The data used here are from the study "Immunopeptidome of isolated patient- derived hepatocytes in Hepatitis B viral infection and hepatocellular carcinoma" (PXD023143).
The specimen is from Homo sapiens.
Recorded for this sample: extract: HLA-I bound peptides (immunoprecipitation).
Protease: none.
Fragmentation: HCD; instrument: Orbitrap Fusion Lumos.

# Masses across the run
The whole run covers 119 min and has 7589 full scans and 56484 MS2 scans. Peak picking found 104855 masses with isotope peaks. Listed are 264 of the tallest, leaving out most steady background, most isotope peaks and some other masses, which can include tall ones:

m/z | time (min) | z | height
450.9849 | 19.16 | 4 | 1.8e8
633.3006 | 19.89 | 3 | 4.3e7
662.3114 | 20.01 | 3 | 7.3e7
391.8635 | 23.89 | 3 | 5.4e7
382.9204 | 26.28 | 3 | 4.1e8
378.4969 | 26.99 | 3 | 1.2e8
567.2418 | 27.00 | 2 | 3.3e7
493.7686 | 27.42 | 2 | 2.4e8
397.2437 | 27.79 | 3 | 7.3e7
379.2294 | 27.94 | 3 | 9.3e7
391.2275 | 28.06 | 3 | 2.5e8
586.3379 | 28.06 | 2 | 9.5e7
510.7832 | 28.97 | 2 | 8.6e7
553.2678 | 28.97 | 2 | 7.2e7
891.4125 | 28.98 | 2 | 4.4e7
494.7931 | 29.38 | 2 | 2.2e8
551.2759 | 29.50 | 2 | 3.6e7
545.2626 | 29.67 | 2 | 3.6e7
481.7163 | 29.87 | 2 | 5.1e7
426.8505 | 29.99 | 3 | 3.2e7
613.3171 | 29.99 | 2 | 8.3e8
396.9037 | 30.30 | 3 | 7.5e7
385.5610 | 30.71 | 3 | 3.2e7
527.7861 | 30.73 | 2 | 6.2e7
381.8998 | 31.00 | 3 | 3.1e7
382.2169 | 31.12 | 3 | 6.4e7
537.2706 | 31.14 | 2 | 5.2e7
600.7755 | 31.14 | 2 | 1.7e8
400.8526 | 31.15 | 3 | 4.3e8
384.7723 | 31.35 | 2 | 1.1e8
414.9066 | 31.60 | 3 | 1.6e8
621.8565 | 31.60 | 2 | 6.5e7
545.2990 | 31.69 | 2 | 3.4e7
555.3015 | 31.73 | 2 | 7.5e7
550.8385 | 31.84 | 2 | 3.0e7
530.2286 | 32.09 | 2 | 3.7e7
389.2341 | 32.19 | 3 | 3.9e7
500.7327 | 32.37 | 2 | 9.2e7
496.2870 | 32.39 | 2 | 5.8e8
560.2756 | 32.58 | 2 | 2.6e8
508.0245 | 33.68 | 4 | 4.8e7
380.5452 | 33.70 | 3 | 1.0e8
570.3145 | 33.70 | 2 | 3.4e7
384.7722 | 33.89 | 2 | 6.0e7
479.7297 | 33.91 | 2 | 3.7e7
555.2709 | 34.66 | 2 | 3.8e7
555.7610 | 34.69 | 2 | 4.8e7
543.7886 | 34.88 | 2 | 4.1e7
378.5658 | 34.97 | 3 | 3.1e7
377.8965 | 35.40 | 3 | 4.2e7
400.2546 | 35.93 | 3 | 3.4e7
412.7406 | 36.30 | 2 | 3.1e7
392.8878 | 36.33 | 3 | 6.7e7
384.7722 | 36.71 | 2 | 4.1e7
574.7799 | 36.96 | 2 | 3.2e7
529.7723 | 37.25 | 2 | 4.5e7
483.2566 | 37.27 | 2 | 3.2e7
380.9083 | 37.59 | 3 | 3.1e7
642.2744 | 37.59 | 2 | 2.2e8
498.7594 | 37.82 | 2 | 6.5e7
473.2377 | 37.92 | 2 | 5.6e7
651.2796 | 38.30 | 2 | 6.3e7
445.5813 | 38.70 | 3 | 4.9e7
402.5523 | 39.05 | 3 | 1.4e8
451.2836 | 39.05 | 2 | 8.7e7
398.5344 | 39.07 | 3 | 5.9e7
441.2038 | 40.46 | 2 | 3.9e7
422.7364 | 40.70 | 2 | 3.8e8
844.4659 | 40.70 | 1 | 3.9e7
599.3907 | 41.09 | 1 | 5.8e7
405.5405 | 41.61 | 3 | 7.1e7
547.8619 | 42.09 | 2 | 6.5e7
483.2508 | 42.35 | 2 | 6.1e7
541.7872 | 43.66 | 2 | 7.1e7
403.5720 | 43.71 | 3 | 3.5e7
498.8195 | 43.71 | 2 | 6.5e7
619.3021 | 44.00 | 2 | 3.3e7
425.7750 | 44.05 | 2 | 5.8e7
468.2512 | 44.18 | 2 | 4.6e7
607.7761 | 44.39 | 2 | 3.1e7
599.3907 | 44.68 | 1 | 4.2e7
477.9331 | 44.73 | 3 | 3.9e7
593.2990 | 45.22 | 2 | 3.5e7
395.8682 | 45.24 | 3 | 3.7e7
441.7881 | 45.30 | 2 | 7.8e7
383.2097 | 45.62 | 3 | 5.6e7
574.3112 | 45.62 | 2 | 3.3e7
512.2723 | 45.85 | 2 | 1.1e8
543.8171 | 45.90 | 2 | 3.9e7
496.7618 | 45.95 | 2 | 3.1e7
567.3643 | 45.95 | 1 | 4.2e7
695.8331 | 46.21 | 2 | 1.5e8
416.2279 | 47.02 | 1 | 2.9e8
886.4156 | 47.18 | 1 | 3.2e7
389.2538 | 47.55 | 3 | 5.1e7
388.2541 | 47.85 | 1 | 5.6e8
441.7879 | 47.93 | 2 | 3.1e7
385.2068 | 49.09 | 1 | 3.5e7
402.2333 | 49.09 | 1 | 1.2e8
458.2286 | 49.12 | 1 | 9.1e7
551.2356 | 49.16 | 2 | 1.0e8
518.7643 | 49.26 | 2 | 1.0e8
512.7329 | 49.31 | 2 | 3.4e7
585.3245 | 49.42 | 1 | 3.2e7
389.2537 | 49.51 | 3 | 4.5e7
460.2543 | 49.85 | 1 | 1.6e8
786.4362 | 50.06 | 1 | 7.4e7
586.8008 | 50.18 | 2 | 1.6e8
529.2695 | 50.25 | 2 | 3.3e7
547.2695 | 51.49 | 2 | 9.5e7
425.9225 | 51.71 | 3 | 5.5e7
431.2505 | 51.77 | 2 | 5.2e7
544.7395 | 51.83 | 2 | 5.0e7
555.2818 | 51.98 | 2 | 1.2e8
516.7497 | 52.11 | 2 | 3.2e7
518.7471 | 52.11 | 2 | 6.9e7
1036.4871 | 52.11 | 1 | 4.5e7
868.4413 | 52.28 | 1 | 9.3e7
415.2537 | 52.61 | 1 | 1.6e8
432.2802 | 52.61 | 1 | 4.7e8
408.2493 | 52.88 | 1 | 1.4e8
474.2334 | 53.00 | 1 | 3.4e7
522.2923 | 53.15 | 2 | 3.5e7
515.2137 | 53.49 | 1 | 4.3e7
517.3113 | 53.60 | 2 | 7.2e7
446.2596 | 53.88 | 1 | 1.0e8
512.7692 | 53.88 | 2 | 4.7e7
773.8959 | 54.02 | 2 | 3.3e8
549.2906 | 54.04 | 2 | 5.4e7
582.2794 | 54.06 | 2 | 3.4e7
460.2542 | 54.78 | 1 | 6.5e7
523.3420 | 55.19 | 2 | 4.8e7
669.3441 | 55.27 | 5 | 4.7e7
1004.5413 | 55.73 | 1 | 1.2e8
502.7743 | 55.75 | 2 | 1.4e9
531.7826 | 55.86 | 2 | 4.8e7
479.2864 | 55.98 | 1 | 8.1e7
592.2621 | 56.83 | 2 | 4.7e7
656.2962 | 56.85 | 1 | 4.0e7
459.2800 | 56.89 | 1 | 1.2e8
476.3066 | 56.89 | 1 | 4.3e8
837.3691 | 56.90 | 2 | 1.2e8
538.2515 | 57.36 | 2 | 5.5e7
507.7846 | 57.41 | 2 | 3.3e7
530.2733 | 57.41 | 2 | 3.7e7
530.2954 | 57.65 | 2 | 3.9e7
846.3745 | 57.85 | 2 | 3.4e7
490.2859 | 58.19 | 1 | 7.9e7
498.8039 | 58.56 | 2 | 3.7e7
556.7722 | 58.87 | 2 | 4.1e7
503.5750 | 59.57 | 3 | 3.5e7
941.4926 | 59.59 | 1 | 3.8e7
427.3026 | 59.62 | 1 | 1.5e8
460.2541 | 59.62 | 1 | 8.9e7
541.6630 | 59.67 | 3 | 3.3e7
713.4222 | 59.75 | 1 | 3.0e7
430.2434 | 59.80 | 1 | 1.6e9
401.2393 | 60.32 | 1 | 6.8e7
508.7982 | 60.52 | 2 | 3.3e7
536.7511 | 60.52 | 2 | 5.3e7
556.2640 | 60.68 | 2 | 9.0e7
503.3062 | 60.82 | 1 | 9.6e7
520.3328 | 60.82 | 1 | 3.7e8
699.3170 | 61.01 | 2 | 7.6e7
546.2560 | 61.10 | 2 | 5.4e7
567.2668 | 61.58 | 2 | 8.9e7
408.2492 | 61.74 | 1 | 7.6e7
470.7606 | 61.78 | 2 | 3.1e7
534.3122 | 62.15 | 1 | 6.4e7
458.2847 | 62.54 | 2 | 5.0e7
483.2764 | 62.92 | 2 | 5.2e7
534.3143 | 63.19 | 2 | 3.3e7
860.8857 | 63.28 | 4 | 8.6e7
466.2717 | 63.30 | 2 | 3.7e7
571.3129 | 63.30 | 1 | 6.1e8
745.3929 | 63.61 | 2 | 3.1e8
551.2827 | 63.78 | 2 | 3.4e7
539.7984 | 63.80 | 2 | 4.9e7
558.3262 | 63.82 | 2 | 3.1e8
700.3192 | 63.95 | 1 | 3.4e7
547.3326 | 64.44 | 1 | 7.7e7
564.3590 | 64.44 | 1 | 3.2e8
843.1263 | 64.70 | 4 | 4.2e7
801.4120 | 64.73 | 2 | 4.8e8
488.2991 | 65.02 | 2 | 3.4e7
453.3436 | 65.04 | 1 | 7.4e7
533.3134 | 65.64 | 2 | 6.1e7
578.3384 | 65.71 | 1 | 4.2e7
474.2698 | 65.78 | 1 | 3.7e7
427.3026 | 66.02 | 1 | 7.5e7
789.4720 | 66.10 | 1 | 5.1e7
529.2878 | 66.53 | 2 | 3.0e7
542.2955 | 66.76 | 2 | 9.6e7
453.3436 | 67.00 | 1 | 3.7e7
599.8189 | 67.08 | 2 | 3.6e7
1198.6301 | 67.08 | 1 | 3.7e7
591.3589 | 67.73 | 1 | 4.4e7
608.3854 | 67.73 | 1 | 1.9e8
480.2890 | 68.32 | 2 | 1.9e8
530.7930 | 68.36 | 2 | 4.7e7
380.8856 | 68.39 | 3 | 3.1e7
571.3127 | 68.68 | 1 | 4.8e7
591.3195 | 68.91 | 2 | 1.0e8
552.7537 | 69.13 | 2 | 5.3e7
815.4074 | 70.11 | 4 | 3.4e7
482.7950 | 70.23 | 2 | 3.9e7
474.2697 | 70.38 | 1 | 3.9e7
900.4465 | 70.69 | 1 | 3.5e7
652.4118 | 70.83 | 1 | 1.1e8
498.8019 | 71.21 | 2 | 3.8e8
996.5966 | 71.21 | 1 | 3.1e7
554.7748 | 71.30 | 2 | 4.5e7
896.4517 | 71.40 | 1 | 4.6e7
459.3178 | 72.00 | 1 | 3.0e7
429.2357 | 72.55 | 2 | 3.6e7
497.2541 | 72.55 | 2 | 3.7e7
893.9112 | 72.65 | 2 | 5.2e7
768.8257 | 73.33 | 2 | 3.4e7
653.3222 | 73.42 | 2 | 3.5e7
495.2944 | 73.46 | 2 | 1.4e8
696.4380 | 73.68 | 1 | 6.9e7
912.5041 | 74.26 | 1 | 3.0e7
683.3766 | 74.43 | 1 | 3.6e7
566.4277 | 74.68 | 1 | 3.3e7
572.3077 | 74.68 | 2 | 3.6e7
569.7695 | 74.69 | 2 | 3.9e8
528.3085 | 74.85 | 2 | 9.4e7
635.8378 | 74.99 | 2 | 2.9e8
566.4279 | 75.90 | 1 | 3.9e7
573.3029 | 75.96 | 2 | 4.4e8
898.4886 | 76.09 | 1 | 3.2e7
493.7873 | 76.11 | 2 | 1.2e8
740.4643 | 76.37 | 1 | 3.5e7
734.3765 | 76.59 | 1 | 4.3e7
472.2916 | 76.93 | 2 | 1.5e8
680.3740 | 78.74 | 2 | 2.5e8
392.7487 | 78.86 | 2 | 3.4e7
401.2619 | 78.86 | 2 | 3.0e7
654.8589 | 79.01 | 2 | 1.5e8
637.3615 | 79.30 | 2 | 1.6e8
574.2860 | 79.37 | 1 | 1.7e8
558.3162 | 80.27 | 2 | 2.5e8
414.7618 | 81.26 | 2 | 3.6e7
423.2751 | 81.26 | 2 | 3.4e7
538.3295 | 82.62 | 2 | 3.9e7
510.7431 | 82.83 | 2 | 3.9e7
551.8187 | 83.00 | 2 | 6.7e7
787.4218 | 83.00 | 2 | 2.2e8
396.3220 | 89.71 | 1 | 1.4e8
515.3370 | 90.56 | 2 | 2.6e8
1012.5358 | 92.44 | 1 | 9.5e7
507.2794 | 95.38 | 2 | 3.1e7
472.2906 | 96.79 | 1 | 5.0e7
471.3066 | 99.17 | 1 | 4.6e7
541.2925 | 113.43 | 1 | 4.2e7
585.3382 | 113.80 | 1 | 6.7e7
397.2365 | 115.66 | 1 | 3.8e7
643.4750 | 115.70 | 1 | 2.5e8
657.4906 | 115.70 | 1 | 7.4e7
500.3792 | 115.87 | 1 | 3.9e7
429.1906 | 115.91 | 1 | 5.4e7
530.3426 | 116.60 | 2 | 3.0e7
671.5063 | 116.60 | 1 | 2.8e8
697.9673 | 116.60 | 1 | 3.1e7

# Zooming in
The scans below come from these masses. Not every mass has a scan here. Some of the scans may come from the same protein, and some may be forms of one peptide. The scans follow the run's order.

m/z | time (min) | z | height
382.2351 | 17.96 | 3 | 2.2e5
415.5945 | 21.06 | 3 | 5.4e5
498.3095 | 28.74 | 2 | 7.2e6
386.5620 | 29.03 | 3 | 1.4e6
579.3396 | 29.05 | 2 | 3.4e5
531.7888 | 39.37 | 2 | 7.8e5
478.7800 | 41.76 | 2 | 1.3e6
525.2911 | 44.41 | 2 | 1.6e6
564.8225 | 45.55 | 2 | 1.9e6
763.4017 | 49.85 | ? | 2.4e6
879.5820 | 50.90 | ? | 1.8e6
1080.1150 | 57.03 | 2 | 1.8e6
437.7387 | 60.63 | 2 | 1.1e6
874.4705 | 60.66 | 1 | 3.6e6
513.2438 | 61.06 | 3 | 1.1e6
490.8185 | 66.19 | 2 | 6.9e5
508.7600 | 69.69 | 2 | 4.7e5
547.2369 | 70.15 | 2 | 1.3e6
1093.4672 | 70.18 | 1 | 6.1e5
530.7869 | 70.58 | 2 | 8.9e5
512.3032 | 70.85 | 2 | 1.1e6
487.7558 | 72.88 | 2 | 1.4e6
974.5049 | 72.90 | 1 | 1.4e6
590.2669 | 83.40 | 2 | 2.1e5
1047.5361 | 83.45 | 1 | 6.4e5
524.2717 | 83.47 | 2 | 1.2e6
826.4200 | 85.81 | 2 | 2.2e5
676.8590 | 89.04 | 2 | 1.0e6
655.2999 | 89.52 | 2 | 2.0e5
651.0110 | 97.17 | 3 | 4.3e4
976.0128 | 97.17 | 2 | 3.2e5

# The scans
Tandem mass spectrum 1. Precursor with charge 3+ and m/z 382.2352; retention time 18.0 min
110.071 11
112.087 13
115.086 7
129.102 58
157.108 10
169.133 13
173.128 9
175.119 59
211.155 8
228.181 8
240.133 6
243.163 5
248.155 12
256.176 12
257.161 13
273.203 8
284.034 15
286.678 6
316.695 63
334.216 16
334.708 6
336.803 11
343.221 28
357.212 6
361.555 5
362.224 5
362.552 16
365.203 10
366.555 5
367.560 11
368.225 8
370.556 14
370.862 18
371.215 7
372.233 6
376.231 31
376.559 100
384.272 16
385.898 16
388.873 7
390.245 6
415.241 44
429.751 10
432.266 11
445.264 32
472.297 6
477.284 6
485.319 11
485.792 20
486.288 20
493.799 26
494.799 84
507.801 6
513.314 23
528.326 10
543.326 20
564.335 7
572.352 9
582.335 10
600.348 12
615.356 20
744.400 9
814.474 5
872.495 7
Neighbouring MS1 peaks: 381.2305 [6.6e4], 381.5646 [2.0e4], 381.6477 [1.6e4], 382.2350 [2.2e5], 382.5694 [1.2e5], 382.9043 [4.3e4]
Annotation:
| m/z | ion |
|---|---|
| 175.119 | y1 +R |
| 432.266 | y3 +TR |
| 316.695 | y5^2+ +SI |
| 445.264 | y7^2+ +KE |
| 494.799 | y8^2+ +V |
| 256.176 | b2 +RV |
| 384.272 | b3 +K |
| 513.314 | b4 +E |
| 257.161 | b4^2+ |
| 600.348 | b5 +S |
| 814.474 | b7 +IT |
| 485.792 | b8^2+ +R |
| 157.108 | y1-18 |
| 415.241 | y3-17 |
| 528.326 | y4-17 |
| 615.356 | y5-17 |
| 744.400 | y6-17 |
| 872.495 | y7-17 |
| 486.288 | y8-17^2+ |
| 248.155 | b4-18^2+ |
| 582.335 | b5-18 |
| 477.284 | b8-17^2+ |
| 228.181 | a2 |
| 485.319 | a4 |
| 572.352 | a5 |
| 376.231 | prec-18^3+ |
| 376.559 | prec-17^3+ |
| 357.212 | internal VKE |
| 112.087 | imm. R-17 |
Candidate: RVKESITRR, 99%

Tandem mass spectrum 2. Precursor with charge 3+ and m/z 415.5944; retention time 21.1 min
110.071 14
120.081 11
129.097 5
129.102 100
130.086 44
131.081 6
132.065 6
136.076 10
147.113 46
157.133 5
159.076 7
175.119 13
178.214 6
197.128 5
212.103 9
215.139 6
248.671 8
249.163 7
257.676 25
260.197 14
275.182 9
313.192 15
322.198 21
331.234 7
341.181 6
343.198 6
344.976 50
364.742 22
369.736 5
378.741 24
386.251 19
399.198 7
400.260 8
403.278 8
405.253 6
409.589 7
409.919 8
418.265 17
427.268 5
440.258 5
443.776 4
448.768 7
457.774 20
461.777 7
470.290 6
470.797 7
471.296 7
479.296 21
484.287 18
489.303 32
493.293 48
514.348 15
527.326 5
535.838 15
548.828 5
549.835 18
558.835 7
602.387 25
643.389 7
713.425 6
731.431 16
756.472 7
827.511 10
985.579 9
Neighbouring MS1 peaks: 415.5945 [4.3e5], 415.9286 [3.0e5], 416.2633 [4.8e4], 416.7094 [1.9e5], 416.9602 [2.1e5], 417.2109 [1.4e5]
Annotation:
| m/z | ion |
|---|---|
| 147.113 | y1 +K |
| 260.197 | y2 +L |
| 331.234 | y3 +A |
| 418.265 | y4 +S |
| 489.303 | y5 +A |
| 602.387 | y6 +L |
| 731.431 | y7 +E |
| 386.251 | b3 +RTK |
| 514.348 | b4 +K |
| 257.676 | b4^2+ |
| 643.389 | b5 +E |
| 322.198 | b5^2+ |
| 756.472 | b6 +L |
| 378.741 | b6^2+ |
| 827.511 | b7 +A |
| 457.774 | b8^2+ +S |
| 985.579 | b9 +A |
| 493.293 | b9^2+ |
| 549.835 | b10^2+ +L |
| 129.102 | y1-18 |
| 130.086 | y1-17 |
| 400.260 | y4-18 |
| 471.296 | y5-18 |
| 713.425 | y7-18 |
| 248.671 | b4-18^2+ |
| 249.163 | b4-17^2+ |
| 313.192 | b5-18^2+ |
| 369.736 | b6-18^2+ |
| 405.253 | b7-18^2+ |
| 448.768 | b8-18^2+ |
| 484.287 | b9-18^2+ |
| 409.589 | prec-18^3+ |
| 409.919 | prec-17^3+ |
| 131.081 | internal AS-28 |
| 159.076 | internal AS |
| 343.198 | internal LASA |
Candidate: RTKKELASALK, 99%

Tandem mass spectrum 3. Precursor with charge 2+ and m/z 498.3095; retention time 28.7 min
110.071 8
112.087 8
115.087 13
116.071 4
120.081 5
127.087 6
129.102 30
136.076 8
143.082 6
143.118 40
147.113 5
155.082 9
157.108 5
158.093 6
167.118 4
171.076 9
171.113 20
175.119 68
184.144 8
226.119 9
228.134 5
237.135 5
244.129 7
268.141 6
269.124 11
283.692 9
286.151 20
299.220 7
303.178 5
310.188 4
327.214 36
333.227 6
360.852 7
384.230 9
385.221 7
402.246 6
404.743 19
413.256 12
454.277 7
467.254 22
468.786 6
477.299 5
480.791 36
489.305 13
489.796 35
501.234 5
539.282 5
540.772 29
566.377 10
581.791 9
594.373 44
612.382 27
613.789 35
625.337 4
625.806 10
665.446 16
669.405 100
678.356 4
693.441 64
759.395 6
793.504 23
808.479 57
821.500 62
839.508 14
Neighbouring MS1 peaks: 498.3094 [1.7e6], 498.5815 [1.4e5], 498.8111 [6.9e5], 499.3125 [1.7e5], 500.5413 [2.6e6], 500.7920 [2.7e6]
Annotation:
| m/z | ion |
|---|---|
| 175.119 | y1 +R |
| 303.178 | y2 +Q |
| 402.246 | y3 +V |
| 612.382 | y5 +PI |
| 669.405 | y6 +G |
| 413.256 | y7^2+ +R |
| 171.113 | b2 +AV |
| 327.214 | b3 +R |
| 594.373 | b6 +GPI |
| 693.441 | b7 +V |
| 821.500 | b8 +Q |
| 157.108 | y1-18 |
| 158.093 | y1-17 |
| 286.151 | y2-17 |
| 385.221 | y3-17 |
| 808.479 | y7-17 |
| 404.743 | y7-17^2+ |
| 454.277 | y8-17^2+ |
| 310.188 | b3-17 |
| 143.118 | a2 |
| 299.220 | a3 |
| 566.377 | a6 |
| 665.446 | a7 |
| 793.504 | a8 |
| 489.305 | prec-18^2+ |
| 489.796 | prec-17^2+ |
| 127.087 | internal GP-28 |
| 155.082 | internal GP |
| 228.134 | internal VQ |
| 112.087 | imm. R-17 |
Candidate: AVRGPIVQR, 99%

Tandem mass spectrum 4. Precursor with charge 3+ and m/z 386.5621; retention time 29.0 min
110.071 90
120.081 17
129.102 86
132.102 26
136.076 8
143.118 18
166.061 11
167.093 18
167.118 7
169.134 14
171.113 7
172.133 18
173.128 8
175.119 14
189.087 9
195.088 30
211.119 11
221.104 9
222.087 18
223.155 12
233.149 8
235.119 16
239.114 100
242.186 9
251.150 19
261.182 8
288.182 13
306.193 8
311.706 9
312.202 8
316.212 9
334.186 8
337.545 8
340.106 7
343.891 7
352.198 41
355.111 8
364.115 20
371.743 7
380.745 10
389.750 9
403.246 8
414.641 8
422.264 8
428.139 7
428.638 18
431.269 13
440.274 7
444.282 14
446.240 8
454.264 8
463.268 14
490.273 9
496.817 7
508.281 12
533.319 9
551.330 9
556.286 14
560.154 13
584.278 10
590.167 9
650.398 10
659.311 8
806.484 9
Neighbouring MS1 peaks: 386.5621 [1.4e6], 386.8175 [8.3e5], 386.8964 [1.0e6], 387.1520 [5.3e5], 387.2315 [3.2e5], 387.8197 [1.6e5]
Annotation:
| m/z | ion |
|---|---|
| 132.102 | y1 +L |
| 233.149 | y2 +T |
| 508.281 | y4 +KM(ox) |
| 806.484 | y7 +KAV |
| 239.114 | b2 +TH |
| 352.198 | b3 +L |
| 551.330 | b5 +KA |
| 650.398 | b6 +V |
| 389.750 | b7^2+ +K |
| 463.268 | b8^2+ +M(ox) |
| 444.282 | y4-64 |
| 490.273 | y4-18 |
| 221.104 | b2-18 |
| 334.186 | b3-18 |
| 533.319 | b5-18 |
| 380.745 | b7-18^2+ |
| 454.264 | b8-18^2+ |
| 211.119 | a2 |
| 446.240 | internal AVKM(ox) |
| 110.071 | imm. H |
Candidate: THLKAVKM(ox)TL, 99%

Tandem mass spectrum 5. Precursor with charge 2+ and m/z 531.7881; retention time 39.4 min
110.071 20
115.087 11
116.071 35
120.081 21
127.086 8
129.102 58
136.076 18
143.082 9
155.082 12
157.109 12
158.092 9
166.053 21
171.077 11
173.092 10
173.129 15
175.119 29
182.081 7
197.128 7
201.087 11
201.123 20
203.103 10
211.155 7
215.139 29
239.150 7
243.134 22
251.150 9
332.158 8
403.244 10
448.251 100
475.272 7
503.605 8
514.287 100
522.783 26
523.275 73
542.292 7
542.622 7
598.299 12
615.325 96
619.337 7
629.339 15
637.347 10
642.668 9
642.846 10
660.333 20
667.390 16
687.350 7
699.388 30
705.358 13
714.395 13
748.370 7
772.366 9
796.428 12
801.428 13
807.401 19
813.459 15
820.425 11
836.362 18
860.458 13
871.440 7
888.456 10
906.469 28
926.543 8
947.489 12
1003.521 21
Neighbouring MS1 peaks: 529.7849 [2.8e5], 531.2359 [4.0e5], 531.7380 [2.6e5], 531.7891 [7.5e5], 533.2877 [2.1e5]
Annotation:
| m/z | ion |
|---|---|
| 175.119 | y1 +R |
| 660.333 | y5 |
| 807.401 | y6 +F |
| 906.469 | y7 +V |
| 403.244 | b3 +RVF |
| 888.456 | b7 |
| 157.109 | y1-18 |
| 158.092 | y1-17 |
| 239.150 | b2-17 |
| 871.440 | b7-17 |
| 860.458 | a7 |
| 522.783 | prec-18^2+ |
| 523.275 | prec-17^2+ |
| 120.081 | imm. F |
Candidate: RVFLEQDR, 75%

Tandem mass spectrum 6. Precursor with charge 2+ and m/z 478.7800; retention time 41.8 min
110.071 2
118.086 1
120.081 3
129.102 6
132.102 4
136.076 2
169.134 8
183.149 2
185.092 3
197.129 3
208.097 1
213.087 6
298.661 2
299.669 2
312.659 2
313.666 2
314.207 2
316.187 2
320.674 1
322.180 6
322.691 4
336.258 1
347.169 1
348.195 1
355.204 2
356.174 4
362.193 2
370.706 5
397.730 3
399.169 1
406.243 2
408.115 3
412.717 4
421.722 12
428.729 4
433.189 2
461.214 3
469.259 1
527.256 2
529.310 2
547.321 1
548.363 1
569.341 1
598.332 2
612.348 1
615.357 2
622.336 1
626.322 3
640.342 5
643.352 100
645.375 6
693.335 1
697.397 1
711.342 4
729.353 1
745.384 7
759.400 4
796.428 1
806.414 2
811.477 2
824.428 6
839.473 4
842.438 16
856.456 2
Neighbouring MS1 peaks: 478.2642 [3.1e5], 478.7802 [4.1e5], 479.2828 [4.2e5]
Annotation:
| m/z | ion |
|---|---|
| 118.086 | y1 +V |
| 314.207 | y3 +PV |
| 529.310 | b5 |
| 643.352 | b6 +N |
| 322.180 | b6^2+ |
| 370.706 | b7^2+ +P |
| 839.473 | b8 +V |
| 626.322 | b6-17 |
| 313.666 | b6-17^2+ |
| 362.193 | b7-17^2+ |
| 615.357 | a6 |
| 811.477 | a8 |
| 169.134 | internal PV-28 |
| 197.129 | internal PV |
Candidate: TRITGNPVV, 95%
Looks chimeric with: LPARDSPSL (2+), giving y1 132.102, y3 316.187, b6 640.342, y7 745.384, b8 824.428, y8 842.438

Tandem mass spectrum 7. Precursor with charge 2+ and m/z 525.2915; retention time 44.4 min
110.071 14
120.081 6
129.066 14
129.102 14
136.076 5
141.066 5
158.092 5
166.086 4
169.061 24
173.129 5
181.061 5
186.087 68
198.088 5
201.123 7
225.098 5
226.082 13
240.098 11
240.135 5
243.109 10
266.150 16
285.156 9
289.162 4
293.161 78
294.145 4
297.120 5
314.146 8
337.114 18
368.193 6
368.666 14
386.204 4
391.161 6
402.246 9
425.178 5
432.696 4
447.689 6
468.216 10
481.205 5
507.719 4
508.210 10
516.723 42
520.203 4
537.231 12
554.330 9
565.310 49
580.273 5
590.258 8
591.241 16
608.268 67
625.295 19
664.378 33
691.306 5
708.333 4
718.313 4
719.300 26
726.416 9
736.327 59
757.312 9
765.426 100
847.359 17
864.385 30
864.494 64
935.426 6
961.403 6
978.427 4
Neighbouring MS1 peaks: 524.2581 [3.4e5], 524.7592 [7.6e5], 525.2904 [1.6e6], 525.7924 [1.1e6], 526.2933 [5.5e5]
Annotation:
| m/z | ion |
|---|---|
| 289.162 | y2 +NR |
| 402.246 | y3 +I |
| 565.310 | y4 +Y |
| 664.378 | y5 +V |
| 765.426 | y6 +T |
| 864.494 | y7 +V |
| 186.087 | b2 +GQ |
| 285.156 | b3 +V |
| 386.204 | b4 +T |
| 169.061 | b2-17 |
| 368.193 | b4-18 |
| 158.092 | a2 |
| 136.076 | imm. Y |
Candidate: GQVTVYINR, 99%

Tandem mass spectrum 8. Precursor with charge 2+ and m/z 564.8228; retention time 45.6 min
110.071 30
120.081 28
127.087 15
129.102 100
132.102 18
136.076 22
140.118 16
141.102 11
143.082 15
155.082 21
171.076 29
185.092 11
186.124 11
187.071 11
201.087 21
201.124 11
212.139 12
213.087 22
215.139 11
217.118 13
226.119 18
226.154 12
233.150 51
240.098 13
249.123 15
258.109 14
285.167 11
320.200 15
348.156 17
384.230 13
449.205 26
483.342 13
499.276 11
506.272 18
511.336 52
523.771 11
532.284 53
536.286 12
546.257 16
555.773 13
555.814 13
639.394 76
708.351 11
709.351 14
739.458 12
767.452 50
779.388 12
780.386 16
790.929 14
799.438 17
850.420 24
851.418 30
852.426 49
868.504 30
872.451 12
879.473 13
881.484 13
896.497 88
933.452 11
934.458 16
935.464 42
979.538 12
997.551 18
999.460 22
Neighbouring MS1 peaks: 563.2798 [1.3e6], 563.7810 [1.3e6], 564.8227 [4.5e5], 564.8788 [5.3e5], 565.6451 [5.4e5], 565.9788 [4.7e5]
Annotation:
| m/z | ion |
|---|---|
| 132.102 | y1 +L |
| 233.150 | y2 +T |
| 511.336 | b5 |
| 639.394 | b6 +Q |
| 320.200 | b6^2+ |
| 767.452 | b7 +Q |
| 384.230 | b7^2+ |
| 896.497 | b8 +E |
| 997.551 | b9 +T |
| 499.276 | b9^2+ |
| 215.139 | y2-18 |
| 879.473 | b8-17 |
| 979.538 | b9-18 |
| 483.342 | a5 |
| 739.458 | a7 |
| 868.504 | a8 |
| 555.814 | prec-18^2+ |
Candidate: RAILGQQETL, 65%; or QRIIQQETL, 20%
Another sequence also explains some of the peaks.

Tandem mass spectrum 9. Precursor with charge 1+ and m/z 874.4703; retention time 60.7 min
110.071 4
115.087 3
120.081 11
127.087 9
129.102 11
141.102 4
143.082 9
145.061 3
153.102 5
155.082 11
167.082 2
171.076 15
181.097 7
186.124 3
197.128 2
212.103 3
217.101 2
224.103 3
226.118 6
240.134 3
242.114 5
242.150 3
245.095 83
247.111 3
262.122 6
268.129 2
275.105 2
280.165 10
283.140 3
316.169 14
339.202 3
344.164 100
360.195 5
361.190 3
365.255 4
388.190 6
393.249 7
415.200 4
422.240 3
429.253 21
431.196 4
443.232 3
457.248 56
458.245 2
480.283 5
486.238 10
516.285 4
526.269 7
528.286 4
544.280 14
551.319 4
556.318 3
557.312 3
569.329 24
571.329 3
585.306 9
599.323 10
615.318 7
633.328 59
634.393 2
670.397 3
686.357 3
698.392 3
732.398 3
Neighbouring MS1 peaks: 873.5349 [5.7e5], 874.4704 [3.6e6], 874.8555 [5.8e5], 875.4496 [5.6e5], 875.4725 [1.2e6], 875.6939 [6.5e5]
Annotation:
| m/z | ion |
|---|---|
| 633.328 | y6 |
| 732.398 | y7 +V |
| 143.082 | b2 +AA |
| 242.150 | b3 +V |
| 339.202 | b4 +P |
| 486.238 | b5 +M(ox) |
| 585.306 | b6 +V |
| 698.392 | b7 +L |
| 569.329 | y6-64 |
| 615.318 | y6-18 |
| 422.240 | b5-64 |
| 634.393 | b7-64 |
| 115.087 | a2 |
| 458.245 | a5 |
| 557.312 | a6 |
| 670.397 | a7 |
Candidate: AAVPM(ox)VLSA, 98%

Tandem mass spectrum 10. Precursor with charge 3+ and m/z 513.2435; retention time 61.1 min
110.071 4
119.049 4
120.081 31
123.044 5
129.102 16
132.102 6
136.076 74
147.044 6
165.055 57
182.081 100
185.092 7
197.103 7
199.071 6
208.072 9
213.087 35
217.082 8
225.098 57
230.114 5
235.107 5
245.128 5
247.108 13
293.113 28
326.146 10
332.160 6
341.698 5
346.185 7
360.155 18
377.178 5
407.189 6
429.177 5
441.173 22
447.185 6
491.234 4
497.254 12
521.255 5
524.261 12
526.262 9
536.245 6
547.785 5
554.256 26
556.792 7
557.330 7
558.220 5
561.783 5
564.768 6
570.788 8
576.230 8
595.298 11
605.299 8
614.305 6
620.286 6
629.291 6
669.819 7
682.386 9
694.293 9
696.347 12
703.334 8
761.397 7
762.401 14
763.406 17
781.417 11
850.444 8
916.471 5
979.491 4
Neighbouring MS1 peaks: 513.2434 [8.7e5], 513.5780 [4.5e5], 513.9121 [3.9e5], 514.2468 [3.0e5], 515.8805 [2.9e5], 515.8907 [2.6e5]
Annotation:
| m/z | ion |
|---|---|
| 182.081 | y1 +Y |
| 225.098 | b2 +SH |
| 326.146 | b3 +T |
| 441.173 | b4 +D |
| 554.256 | b5 +I |
| 781.417 | b7 +KV |
| 497.254 | b9^2+ +PD |
| 570.788 | b10^2+ +F |
| 614.305 | b11^2+ +S |
| 293.113 | y2-18 |
| 536.245 | b5-18 |
| 763.406 | b7-18 |
| 561.783 | b10-18^2+ |
| 605.299 | b11-18^2+ |
| 669.819 | b12-18^2+ |
| 197.103 | a2 |
| 526.262 | a5 |
| 185.092 | internal PD-28 |
| 199.071 | internal TD-18 |
| 213.087 | internal PD |
| 217.082 | internal TD |
| 235.107 | internal FS |
| 360.155 | internal PDF |
| 447.185 | internal PDFS |
| 576.230 | internal PDFSE |
| 110.071 | imm. H |
| 120.081 | imm. F |
| 136.076 | imm. Y |
Candidate: SHTDIKVPDFSEY, 99%

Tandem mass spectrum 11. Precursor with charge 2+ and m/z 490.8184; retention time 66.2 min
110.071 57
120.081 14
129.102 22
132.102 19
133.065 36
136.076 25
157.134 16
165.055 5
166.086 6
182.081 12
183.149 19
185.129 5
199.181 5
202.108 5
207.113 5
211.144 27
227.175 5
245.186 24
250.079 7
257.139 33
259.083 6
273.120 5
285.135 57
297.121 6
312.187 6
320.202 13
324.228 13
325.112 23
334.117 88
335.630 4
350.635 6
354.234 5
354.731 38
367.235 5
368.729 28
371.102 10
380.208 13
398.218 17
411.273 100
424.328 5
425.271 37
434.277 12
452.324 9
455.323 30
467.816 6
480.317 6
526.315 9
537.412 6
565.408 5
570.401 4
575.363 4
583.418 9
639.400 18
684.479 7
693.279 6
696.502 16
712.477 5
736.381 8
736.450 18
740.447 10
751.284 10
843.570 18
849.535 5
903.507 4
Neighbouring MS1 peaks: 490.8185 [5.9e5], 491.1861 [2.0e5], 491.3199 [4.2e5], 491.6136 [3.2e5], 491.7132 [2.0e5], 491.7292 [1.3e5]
Annotation:
| m/z | ion |
|---|---|
| 132.102 | y1 +L |
| 245.186 | y2 +L |
| 455.323 | y4 +PL |
| 583.418 | y5 +K |
| 696.502 | y6 +I |
| 843.570 | y7 +F |
| 285.135 | b2 +HF |
| 398.218 | b3 +I |
| 526.315 | b4 +K |
| 312.187 | b5^2+ +P |
| 736.450 | b6 +L |
| 368.729 | b6^2+ |
| 849.535 | b7 +L |
| 425.271 | b7^2+ |
| 227.175 | y2-18 |
| 380.208 | b3-18 |
| 257.139 | a2 |
| 324.228 | internal PLL |
| 452.324 | internal IKPL |
| 110.071 | imm. H |
| 120.081 | imm. F |
Candidate: HFIKPLLL, 99%

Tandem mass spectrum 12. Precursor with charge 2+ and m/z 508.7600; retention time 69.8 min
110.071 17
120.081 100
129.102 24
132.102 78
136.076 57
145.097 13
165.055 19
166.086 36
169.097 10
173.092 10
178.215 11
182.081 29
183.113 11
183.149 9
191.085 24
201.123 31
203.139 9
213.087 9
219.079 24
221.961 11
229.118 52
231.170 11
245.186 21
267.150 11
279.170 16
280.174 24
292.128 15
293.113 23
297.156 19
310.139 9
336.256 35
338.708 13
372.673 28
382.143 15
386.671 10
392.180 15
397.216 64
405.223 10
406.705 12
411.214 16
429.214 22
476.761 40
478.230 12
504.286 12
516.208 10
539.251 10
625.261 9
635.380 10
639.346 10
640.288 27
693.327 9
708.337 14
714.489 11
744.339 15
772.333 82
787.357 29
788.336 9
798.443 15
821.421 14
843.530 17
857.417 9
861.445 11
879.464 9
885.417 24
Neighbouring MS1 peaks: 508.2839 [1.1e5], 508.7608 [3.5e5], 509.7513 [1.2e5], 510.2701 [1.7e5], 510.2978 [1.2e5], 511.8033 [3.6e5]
Annotation:
| m/z | ion |
|---|---|
| 132.102 | y1 +L |
| 245.186 | y2 +L |
| 635.380 | y5 +KDF |
| 798.443 | y6 +Y |
| 219.079 | b2 +M(ox)A |
| 382.143 | b3 +Y |
| 625.261 | b5 +KD |
| 772.333 | b6 +F |
| 386.671 | b6^2+ |
| 885.417 | b7 +L |
| 708.337 | b6-64 |
| 821.421 | b7-64 |
| 191.085 | a2 |
| 744.339 | a6 |
| 857.417 | a7 |
| 476.761 | prec-64^2+ |
| 478.230 | internal AYKD |
| 120.081 | imm. F |
| 136.076 | imm. Y |
Candidate: M(ox)AYKDFLL, 98%

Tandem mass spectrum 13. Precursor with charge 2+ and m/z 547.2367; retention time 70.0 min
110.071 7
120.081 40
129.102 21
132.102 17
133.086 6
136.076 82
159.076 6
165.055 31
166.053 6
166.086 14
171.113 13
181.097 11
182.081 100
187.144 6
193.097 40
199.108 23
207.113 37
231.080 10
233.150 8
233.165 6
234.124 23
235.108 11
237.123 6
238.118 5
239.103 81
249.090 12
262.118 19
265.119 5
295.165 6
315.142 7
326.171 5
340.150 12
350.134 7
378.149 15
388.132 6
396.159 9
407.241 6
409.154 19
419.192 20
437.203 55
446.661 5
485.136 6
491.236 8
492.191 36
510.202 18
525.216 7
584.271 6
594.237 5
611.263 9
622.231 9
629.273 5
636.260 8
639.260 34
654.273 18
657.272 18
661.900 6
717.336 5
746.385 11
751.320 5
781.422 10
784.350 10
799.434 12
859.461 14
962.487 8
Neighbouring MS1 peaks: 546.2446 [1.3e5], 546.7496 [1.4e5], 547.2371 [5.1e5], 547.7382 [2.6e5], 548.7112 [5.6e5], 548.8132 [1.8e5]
Annotation:
| m/z | ion |
|---|---|
| 182.081 | y1 +Y |
| 239.103 | y2 +G |
| 340.150 | y3 +T |
| 437.203 | y4 +P |
| 584.271 | y5 +F |
| 262.118 | b2 +NF |
| 409.154 | b3 +M(ox) |
| 510.202 | b4 +T |
| 657.272 | b5 +F |
| 419.192 | y4-18 |
| 492.191 | b4-18 |
| 639.260 | b5-18 |
| 234.124 | a2 |
| 629.273 | a5 |
| 159.076 | internal TG |
| 171.113 | internal PT-28 |
| 181.097 | internal PT-18 |
| 199.108 | internal PT |
| 231.080 | internal M(ox)T-18 |
| 249.090 | internal M(ox)T |
| 378.149 | internal FM(ox)T-18 |
| 396.159 | internal FM(ox)T |
| 120.081 | imm. F |
| 136.076 | imm. Y |
Candidate: NFM(ox)TFPTGY, 99%

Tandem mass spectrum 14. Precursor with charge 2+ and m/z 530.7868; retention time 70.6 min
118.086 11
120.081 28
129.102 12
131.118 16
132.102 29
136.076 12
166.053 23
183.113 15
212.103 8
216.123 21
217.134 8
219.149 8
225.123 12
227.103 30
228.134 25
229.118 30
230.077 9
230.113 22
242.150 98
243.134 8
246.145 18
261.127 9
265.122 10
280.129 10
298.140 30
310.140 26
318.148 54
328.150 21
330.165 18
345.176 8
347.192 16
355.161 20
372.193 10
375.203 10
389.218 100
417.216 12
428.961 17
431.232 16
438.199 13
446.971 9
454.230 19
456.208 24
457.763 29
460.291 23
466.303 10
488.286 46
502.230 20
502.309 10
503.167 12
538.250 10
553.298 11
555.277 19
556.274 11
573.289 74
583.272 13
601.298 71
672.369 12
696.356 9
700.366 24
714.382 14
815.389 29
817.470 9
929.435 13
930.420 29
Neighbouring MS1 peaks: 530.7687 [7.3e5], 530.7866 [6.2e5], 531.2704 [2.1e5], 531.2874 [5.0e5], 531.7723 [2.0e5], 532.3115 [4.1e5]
Annotation:
| m/z | ion |
|---|---|
| 118.086 | y1 +V |
| 246.145 | y2 +Q |
| 347.192 | y3 +T |
| 573.289 | y5 +PE |
| 242.150 | b2 +LQ |
| 389.218 | b3 +F |
| 488.286 | b4 +V |
| 714.382 | b6 +PE |
| 228.134 | y2-18 |
| 229.118 | y2-17 |
| 330.165 | y3-17 |
| 555.277 | y5-18 |
| 225.123 | b2-17 |
| 372.193 | b3-17 |
| 460.291 | a4 |
| 310.140 | internal PET-18 |
| 328.150 | internal PET |
| 375.203 | internal QFV |
| 456.208 | internal PETQ |
| 120.081 | imm. F |
Candidate: LQFVPETQV, 98%

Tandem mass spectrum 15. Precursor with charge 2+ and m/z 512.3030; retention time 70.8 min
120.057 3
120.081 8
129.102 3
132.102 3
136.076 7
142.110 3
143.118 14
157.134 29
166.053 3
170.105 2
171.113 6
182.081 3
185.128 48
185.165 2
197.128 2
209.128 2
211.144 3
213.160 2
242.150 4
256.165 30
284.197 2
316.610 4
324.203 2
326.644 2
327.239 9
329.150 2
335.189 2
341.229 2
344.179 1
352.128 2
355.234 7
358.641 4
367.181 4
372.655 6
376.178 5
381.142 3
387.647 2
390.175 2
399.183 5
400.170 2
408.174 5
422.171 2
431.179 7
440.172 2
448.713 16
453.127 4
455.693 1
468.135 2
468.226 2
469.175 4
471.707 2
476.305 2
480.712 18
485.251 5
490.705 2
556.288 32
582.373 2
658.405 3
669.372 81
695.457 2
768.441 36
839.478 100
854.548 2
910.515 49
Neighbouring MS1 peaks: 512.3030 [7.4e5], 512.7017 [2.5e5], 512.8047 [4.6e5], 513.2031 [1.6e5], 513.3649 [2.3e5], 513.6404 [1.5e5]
Annotation:
| m/z | ion |
|---|---|
| 182.081 | y1 +Y |
| 329.150 | y2 +F |
| 485.251 | y3 +R |
| 556.288 | y4 +A |
| 669.372 | y5 +I |
| 335.189 | y5^2+ |
| 768.441 | y6 +V |
| 839.478 | y7 +A |
| 910.515 | y8 +A |
| 185.128 | b2 +IA |
| 256.165 | b3 +A |
| 355.234 | b4 +V |
| 695.457 | b7 +IAR |
| 468.226 | y3-17 |
| 157.134 | a2 |
| 327.239 | a4 |
| 143.118 | internal AV-28 |
| 171.113 | internal AV |
| 185.165 | internal VI-28 |
| 213.160 | internal VI |
| 242.150 | internal AAV |
| 284.197 | internal AVI |
| 341.229 | internal IAR |
| 120.081 | imm. F |
| 136.076 | imm. Y |
Candidate: IAAVIARFY, 99%

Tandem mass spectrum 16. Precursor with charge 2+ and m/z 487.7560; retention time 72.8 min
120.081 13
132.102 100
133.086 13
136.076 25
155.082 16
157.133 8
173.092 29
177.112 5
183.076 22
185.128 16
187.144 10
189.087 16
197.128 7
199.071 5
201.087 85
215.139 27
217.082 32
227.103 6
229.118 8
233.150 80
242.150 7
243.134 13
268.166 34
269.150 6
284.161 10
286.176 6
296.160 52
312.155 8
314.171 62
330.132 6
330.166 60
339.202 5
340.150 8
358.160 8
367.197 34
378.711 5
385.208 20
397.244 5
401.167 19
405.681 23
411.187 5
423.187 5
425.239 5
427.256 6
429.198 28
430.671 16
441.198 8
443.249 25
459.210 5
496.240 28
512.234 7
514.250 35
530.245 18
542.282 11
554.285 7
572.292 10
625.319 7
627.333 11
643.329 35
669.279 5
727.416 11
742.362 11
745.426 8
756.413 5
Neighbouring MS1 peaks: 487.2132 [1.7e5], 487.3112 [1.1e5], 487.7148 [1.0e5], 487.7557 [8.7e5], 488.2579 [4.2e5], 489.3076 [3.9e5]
Annotation:
| m/z | ion |
|---|---|
| 132.102 | y1 +L |
| 233.150 | y2 +T |
| 201.087 | b2 +EA |
| 314.171 | b3 +I |
| 385.208 | b4 +A |
| 514.250 | b5 +E |
| 627.333 | b6 +L |
| 742.362 | b7 +D |
| 215.139 | y2-18 |
| 330.166 | y3-18 |
| 443.249 | y4-18 |
| 572.292 | y5-18 |
| 643.329 | y6-18 |
| 756.413 | y7-18 |
| 183.076 | b2-18 |
| 296.160 | b3-18 |
| 367.197 | b4-18 |
| 496.240 | b5-18 |
| 173.092 | a2 |
| 286.176 | a3 |
| 157.133 | internal AI-28 |
| 185.128 | internal AI |
| 189.087 | internal DT-28 |
| 199.071 | internal DT-18 |
| 217.082 | internal DT |
| 229.118 | internal LD |
| 243.134 | internal EL |
| 340.150 | internal ELD-18 |
| 358.160 | internal ELD |
| 427.256 | internal IAEL |
| 429.198 | internal AELD |
| 459.210 | internal ELDT |
Candidate: EAIAELDTL, 99%

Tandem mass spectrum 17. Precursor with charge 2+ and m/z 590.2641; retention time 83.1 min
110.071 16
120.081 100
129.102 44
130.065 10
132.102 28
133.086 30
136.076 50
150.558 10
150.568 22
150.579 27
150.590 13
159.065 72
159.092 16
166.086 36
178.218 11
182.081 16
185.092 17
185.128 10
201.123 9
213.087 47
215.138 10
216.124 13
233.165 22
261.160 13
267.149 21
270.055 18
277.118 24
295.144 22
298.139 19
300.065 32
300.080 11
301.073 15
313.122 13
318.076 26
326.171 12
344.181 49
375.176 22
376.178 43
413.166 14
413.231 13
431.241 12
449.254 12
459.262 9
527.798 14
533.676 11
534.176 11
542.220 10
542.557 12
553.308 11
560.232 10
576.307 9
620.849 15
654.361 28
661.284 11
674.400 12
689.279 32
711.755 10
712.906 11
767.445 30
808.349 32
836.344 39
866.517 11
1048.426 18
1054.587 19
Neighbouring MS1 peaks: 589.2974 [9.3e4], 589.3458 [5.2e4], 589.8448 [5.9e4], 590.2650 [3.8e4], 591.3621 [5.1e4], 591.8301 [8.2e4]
Annotation:
| m/z | ion |
|---|---|
| 132.102 | y1 +L |
| 344.181 | y3 +PD |
| 560.232 | b5 |
| 689.279 | b6 +E |
| 836.344 | b7 +F |
| 1048.426 | b9 +PD |
| 326.171 | y3-18 |
| 542.220 | b5-18 |
| 661.284 | a6 |
| 808.349 | a7 |
| 298.139 | internal PAE |
| 413.166 | internal PAED |
| 120.081 | imm. F |
Candidate: FPAEDEFPDL, 90%

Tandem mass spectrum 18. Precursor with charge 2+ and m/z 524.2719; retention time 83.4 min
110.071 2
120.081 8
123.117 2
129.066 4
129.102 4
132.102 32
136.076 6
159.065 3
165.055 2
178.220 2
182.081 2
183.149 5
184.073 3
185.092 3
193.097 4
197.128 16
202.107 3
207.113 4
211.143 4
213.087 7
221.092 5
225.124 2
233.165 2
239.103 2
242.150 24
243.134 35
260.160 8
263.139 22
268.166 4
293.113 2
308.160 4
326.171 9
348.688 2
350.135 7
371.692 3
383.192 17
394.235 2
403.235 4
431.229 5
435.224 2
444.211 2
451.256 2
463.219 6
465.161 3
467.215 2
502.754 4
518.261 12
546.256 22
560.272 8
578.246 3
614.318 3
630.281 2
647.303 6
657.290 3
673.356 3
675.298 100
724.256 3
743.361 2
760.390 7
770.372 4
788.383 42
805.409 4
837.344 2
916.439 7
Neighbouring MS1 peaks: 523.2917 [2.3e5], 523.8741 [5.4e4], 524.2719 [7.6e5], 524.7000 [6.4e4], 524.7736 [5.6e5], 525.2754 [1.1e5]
Annotation:
| m/z | ion |
|---|---|
| 132.102 | y1 +L |
| 260.160 | y2 +Q |
| 213.087 | b2 +DP |
| 326.171 | b3 +L |
| 383.192 | b4 +G |
| 546.256 | b5 +Y |
| 675.298 | b6 +E |
| 788.383 | b7 +I |
| 916.439 | b8 +Q |
| 242.150 | y2-18 |
| 243.134 | y2-17 |
| 308.160 | b3-18 |
| 657.290 | b6-18 |
| 770.372 | b7-18 |
| 185.092 | a2 |
| 518.261 | a5 |
| 647.303 | a6 |
| 760.390 | a7 |
| 183.149 | internal PL-28 |
| 193.097 | internal GY-28 |
| 211.143 | internal PL |
| 221.092 | internal GY |
| 268.166 | internal PLG |
| 293.113 | internal YE |
| 350.135 | internal GYE |
| 431.229 | internal PLGY |
| 463.219 | internal LGYE |
| 560.272 | internal PLGYE |
| 673.356 | internal PLGYEI |
| 136.076 | imm. Y |
Candidate: DPLGYEIQL, 99%

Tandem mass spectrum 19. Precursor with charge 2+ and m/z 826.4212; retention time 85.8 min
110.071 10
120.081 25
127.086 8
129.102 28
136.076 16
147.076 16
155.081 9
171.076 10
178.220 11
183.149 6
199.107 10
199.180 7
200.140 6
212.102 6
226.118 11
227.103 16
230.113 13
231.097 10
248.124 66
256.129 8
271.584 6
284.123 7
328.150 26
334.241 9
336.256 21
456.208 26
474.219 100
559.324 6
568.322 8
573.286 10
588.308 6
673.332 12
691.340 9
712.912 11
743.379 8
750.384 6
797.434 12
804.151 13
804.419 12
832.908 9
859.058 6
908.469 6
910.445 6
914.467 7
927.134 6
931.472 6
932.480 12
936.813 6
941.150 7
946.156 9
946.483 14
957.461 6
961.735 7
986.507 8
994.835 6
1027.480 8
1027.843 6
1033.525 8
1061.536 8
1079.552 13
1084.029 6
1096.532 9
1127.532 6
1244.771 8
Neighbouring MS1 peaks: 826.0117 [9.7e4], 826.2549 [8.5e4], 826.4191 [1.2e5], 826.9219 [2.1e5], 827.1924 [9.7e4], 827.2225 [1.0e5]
Annotation:
| m/z | ion |
|---|---|
| 147.076 | y1 +Q |
| 248.124 | y2 +T |
| 474.219 | y4 +PE |
| 573.286 | y5 +V |
| 691.340 | b7 |
| 804.419 | b8 +L |
| 932.480 | b9 +Q |
| 1079.552 | b10 +F |
| 230.113 | y2-18 |
| 231.097 | y2-17 |
| 456.208 | y4-18 |
| 155.081 | b2-18 |
| 256.129 | b3-18 |
| 673.332 | b7-18 |
| 914.467 | b9-18 |
| 1061.536 | b10-18 |
| 199.107 | internal PE-28 |
| 227.103 | internal PE |
| 328.150 | internal PET |
| 120.081 | imm. F |
Candidate: TATFAQALQFVPETQ, 99%

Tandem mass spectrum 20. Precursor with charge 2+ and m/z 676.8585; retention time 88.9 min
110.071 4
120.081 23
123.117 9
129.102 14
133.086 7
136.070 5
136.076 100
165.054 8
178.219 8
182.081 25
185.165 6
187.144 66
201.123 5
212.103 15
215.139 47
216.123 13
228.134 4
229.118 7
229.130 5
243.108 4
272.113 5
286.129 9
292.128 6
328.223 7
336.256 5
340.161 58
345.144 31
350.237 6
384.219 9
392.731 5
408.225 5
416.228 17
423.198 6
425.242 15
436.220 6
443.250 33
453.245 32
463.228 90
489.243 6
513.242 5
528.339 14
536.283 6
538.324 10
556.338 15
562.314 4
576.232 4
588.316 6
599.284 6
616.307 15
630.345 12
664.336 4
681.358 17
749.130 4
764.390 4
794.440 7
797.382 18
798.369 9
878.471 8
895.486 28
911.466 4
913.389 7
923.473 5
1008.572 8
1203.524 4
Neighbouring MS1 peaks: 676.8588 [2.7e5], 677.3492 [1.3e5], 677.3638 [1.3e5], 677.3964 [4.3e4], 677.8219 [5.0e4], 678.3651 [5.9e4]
Annotation:
| m/z | ion |
|---|---|
| 182.081 | y1 +Y |
| 345.144 | y2 +Y |
| 797.382 | y6 |
| 215.139 | b2 +TI |
| 328.223 | b3 +L |
| 443.250 | b4 +D |
| 556.338 | b5 +I |
| 895.486 | b8 +PNQ |
| 1008.572 | b9 +L |
| 425.242 | b4-18 |
| 538.324 | b5-18 |
| 187.144 | a2 |
| 528.339 | a5 |
| 201.123 | internal LD-28 |
| 212.103 | internal PN |
| 229.118 | internal LD |
| 243.108 | internal NQ |
| 340.161 | internal PNQ |
| 453.245 | internal IPNQ |
| 616.307 | internal PNQLY |
| 136.076 | imm. Y |
Candidate: TILDIPNQLYY, 99%

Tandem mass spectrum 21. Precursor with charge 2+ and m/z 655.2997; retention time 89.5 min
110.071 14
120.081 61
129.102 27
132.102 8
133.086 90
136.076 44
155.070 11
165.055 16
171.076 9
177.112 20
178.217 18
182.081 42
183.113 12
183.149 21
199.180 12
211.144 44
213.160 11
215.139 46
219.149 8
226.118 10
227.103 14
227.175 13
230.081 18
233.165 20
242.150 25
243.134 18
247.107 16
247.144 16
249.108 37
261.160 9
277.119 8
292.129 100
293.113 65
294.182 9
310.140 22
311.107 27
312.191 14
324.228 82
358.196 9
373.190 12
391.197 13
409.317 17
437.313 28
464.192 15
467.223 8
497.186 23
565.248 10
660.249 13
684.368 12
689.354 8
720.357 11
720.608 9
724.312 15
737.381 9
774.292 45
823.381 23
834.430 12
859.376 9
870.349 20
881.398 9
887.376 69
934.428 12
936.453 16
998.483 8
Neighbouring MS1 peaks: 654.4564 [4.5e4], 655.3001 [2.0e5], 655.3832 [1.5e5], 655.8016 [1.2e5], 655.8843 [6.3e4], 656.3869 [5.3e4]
Annotation:
| m/z | ion |
|---|---|
| 182.081 | y1 +Y |
| 310.140 | y2 +Q |
| 311.107 | b2 +YM(ox) |
| 497.186 | b3 +W |
| 660.249 | b4 +Y |
| 774.292 | b5 +N |
| 887.376 | b6 +I |
| 292.129 | y2-18 |
| 293.113 | y2-17 |
| 247.107 | b2-64 |
| 823.381 | b6-64 |
| 870.349 | b6-17 |
| 859.376 | a6 |
| 391.197 | internal YNI |
| 464.192 | internal WYN |
| 136.076 | imm. Y |
Candidate: YM(ox)WYNIIQY, 99%

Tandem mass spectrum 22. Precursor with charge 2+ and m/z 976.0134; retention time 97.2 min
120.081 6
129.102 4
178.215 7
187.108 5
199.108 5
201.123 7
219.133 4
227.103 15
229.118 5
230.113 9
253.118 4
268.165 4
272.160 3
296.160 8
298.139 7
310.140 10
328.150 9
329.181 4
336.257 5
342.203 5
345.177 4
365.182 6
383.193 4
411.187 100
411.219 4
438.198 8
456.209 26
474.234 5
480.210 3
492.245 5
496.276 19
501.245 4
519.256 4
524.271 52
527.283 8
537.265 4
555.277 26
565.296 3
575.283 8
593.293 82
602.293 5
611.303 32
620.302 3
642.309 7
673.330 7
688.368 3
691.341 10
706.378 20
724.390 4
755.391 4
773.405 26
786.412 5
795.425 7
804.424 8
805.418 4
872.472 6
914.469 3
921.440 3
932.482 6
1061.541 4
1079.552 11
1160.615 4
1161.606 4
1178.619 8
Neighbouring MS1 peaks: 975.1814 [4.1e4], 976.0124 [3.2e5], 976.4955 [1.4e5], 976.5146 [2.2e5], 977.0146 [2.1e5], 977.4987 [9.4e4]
Compared with scan 19, this peptide measures about 299.18 Da heavier. Recurring here: scan 19's b7, b8, b9 and b10. Moved by the same mass: that scan's y4 to 773.405 (y7 here), y5 to 872.472 (y8 here).
Annotation:
| m/z | ion |
|---|---|
| 219.133 | y2 +SL |
| 773.405 | y7 |
| 872.472 | y8 +V |
| 492.245 | b5 |
| 620.302 | b6 +Q |
| 691.341 | b7 +A |
| 804.424 | b8 +L |
| 932.482 | b9 +Q |
| 1079.552 | b10 +F |
| 1178.619 | b11 +V |
| 201.123 | y2-18 |
| 755.391 | y7-18 |
| 474.234 | b5-18 |
| 602.293 | b6-18 |
| 673.330 | b7-18 |
| 786.412 | b8-18 |
| 914.469 | b9-18 |
| 1061.541 | b10-18 |
| 1160.615 | b11-18 |
| 310.140 | internal PET-18 |
| 328.150 | internal PET |
| 329.181 | internal TQV |
| 456.209 | internal PETQ |
| 555.277 | internal PETQV |
| 642.309 | internal PETQVS |
| 120.081 | imm. F |
Candidate: TATFAQALQFVPETQVSL, 90%

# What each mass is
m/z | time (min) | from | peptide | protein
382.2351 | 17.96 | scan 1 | RVKESITRR | FLNA
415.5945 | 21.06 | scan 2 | RTKKELASALK | ANXA2 (or a close relative)
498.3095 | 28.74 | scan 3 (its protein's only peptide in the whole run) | AVRGPIVQR | GPT (rests on one peptide)
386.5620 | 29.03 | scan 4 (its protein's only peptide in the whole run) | THLKAVKM(ox)TL | SNRPD1 (rests on one peptide)
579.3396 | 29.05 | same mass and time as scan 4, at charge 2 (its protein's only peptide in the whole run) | THLKAVKM(ox)TL | SNRPD1 (rests on one peptide)
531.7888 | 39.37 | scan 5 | RVFLEQDR (uncertain) | -
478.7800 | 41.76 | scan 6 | TRITGNPVV | MOV10
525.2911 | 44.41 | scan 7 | GQVTVYINR | ITGA9
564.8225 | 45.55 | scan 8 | RAILGQQETL (uncertain) | -
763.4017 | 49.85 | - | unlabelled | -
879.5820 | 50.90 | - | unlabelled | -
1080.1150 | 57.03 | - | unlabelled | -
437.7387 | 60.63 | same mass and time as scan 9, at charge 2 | AAVPM(ox)VLSA | IFI27
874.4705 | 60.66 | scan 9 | AAVPM(ox)VLSA | IFI27
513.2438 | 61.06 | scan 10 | SHTDIKVPDFSEY | UQCRFS1P1 (or a close relative)
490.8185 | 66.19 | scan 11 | HFIKPLLL | THEMIS2
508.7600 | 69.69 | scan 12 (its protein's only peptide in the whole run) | M(ox)AYKDFLL | PIGR (rests on one peptide)
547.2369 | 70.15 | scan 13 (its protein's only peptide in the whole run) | NFM(ox)TFPTGY | SLC43A3 (rests on one peptide)
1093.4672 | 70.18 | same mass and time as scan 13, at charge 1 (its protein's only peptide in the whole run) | NFM(ox)TFPTGY | SLC43A3 (rests on one peptide)
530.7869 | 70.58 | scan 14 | LQFVPETQV | UQCRC1
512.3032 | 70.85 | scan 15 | IAAVIARFY | IFI27
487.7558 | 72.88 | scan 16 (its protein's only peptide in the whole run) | EAIAELDTL | YWHAZ (or a close relative) (rests on one peptide)
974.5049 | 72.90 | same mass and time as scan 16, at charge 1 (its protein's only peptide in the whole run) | EAIAELDTL | YWHAZ (or a close relative) (rests on one peptide)
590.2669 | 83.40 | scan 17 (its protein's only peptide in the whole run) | FPAEDEFPDL | CKB (rests on one peptide)
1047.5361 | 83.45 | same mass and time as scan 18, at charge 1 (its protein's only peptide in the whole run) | DPLGYEIQL | NUP107 (rests on one peptide)
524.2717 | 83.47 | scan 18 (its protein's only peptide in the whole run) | DPLGYEIQL | NUP107 (rests on one peptide)
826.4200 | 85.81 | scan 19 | TATFAQALQFVPETQ | UQCRC1
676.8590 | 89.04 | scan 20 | TILDIPNQLYY | MOV10
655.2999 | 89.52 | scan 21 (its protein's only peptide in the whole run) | YM(ox)WYNIIQY | LPGAT1 (rests on one peptide)
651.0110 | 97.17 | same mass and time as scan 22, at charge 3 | TATFAQALQFVPETQVSL | UQCRC1
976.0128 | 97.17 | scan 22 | TATFAQALQFVPETQVSL | UQCRC1

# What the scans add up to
- Scans 6 and 20: 2 peptides of Helicase MOV-10 (MOV10, Q9HCE1). These scans cover residues 259-267 and 737-747 of its 1003 residues.
- Scans 9 and 15: 2 peptides of Interferon alpha-inducible protein 27, mitochondrial (IFI27, P40305). These scans cover residues 45-53 and 114-122 of its 122 residues.
- Scans 14, 19 and 22: 3 peptides of Cytochrome b-c1 complex subunit 1, mitochondrial (UQCRC1, P31930). These scans cover residues 35-52 of its 480 residues.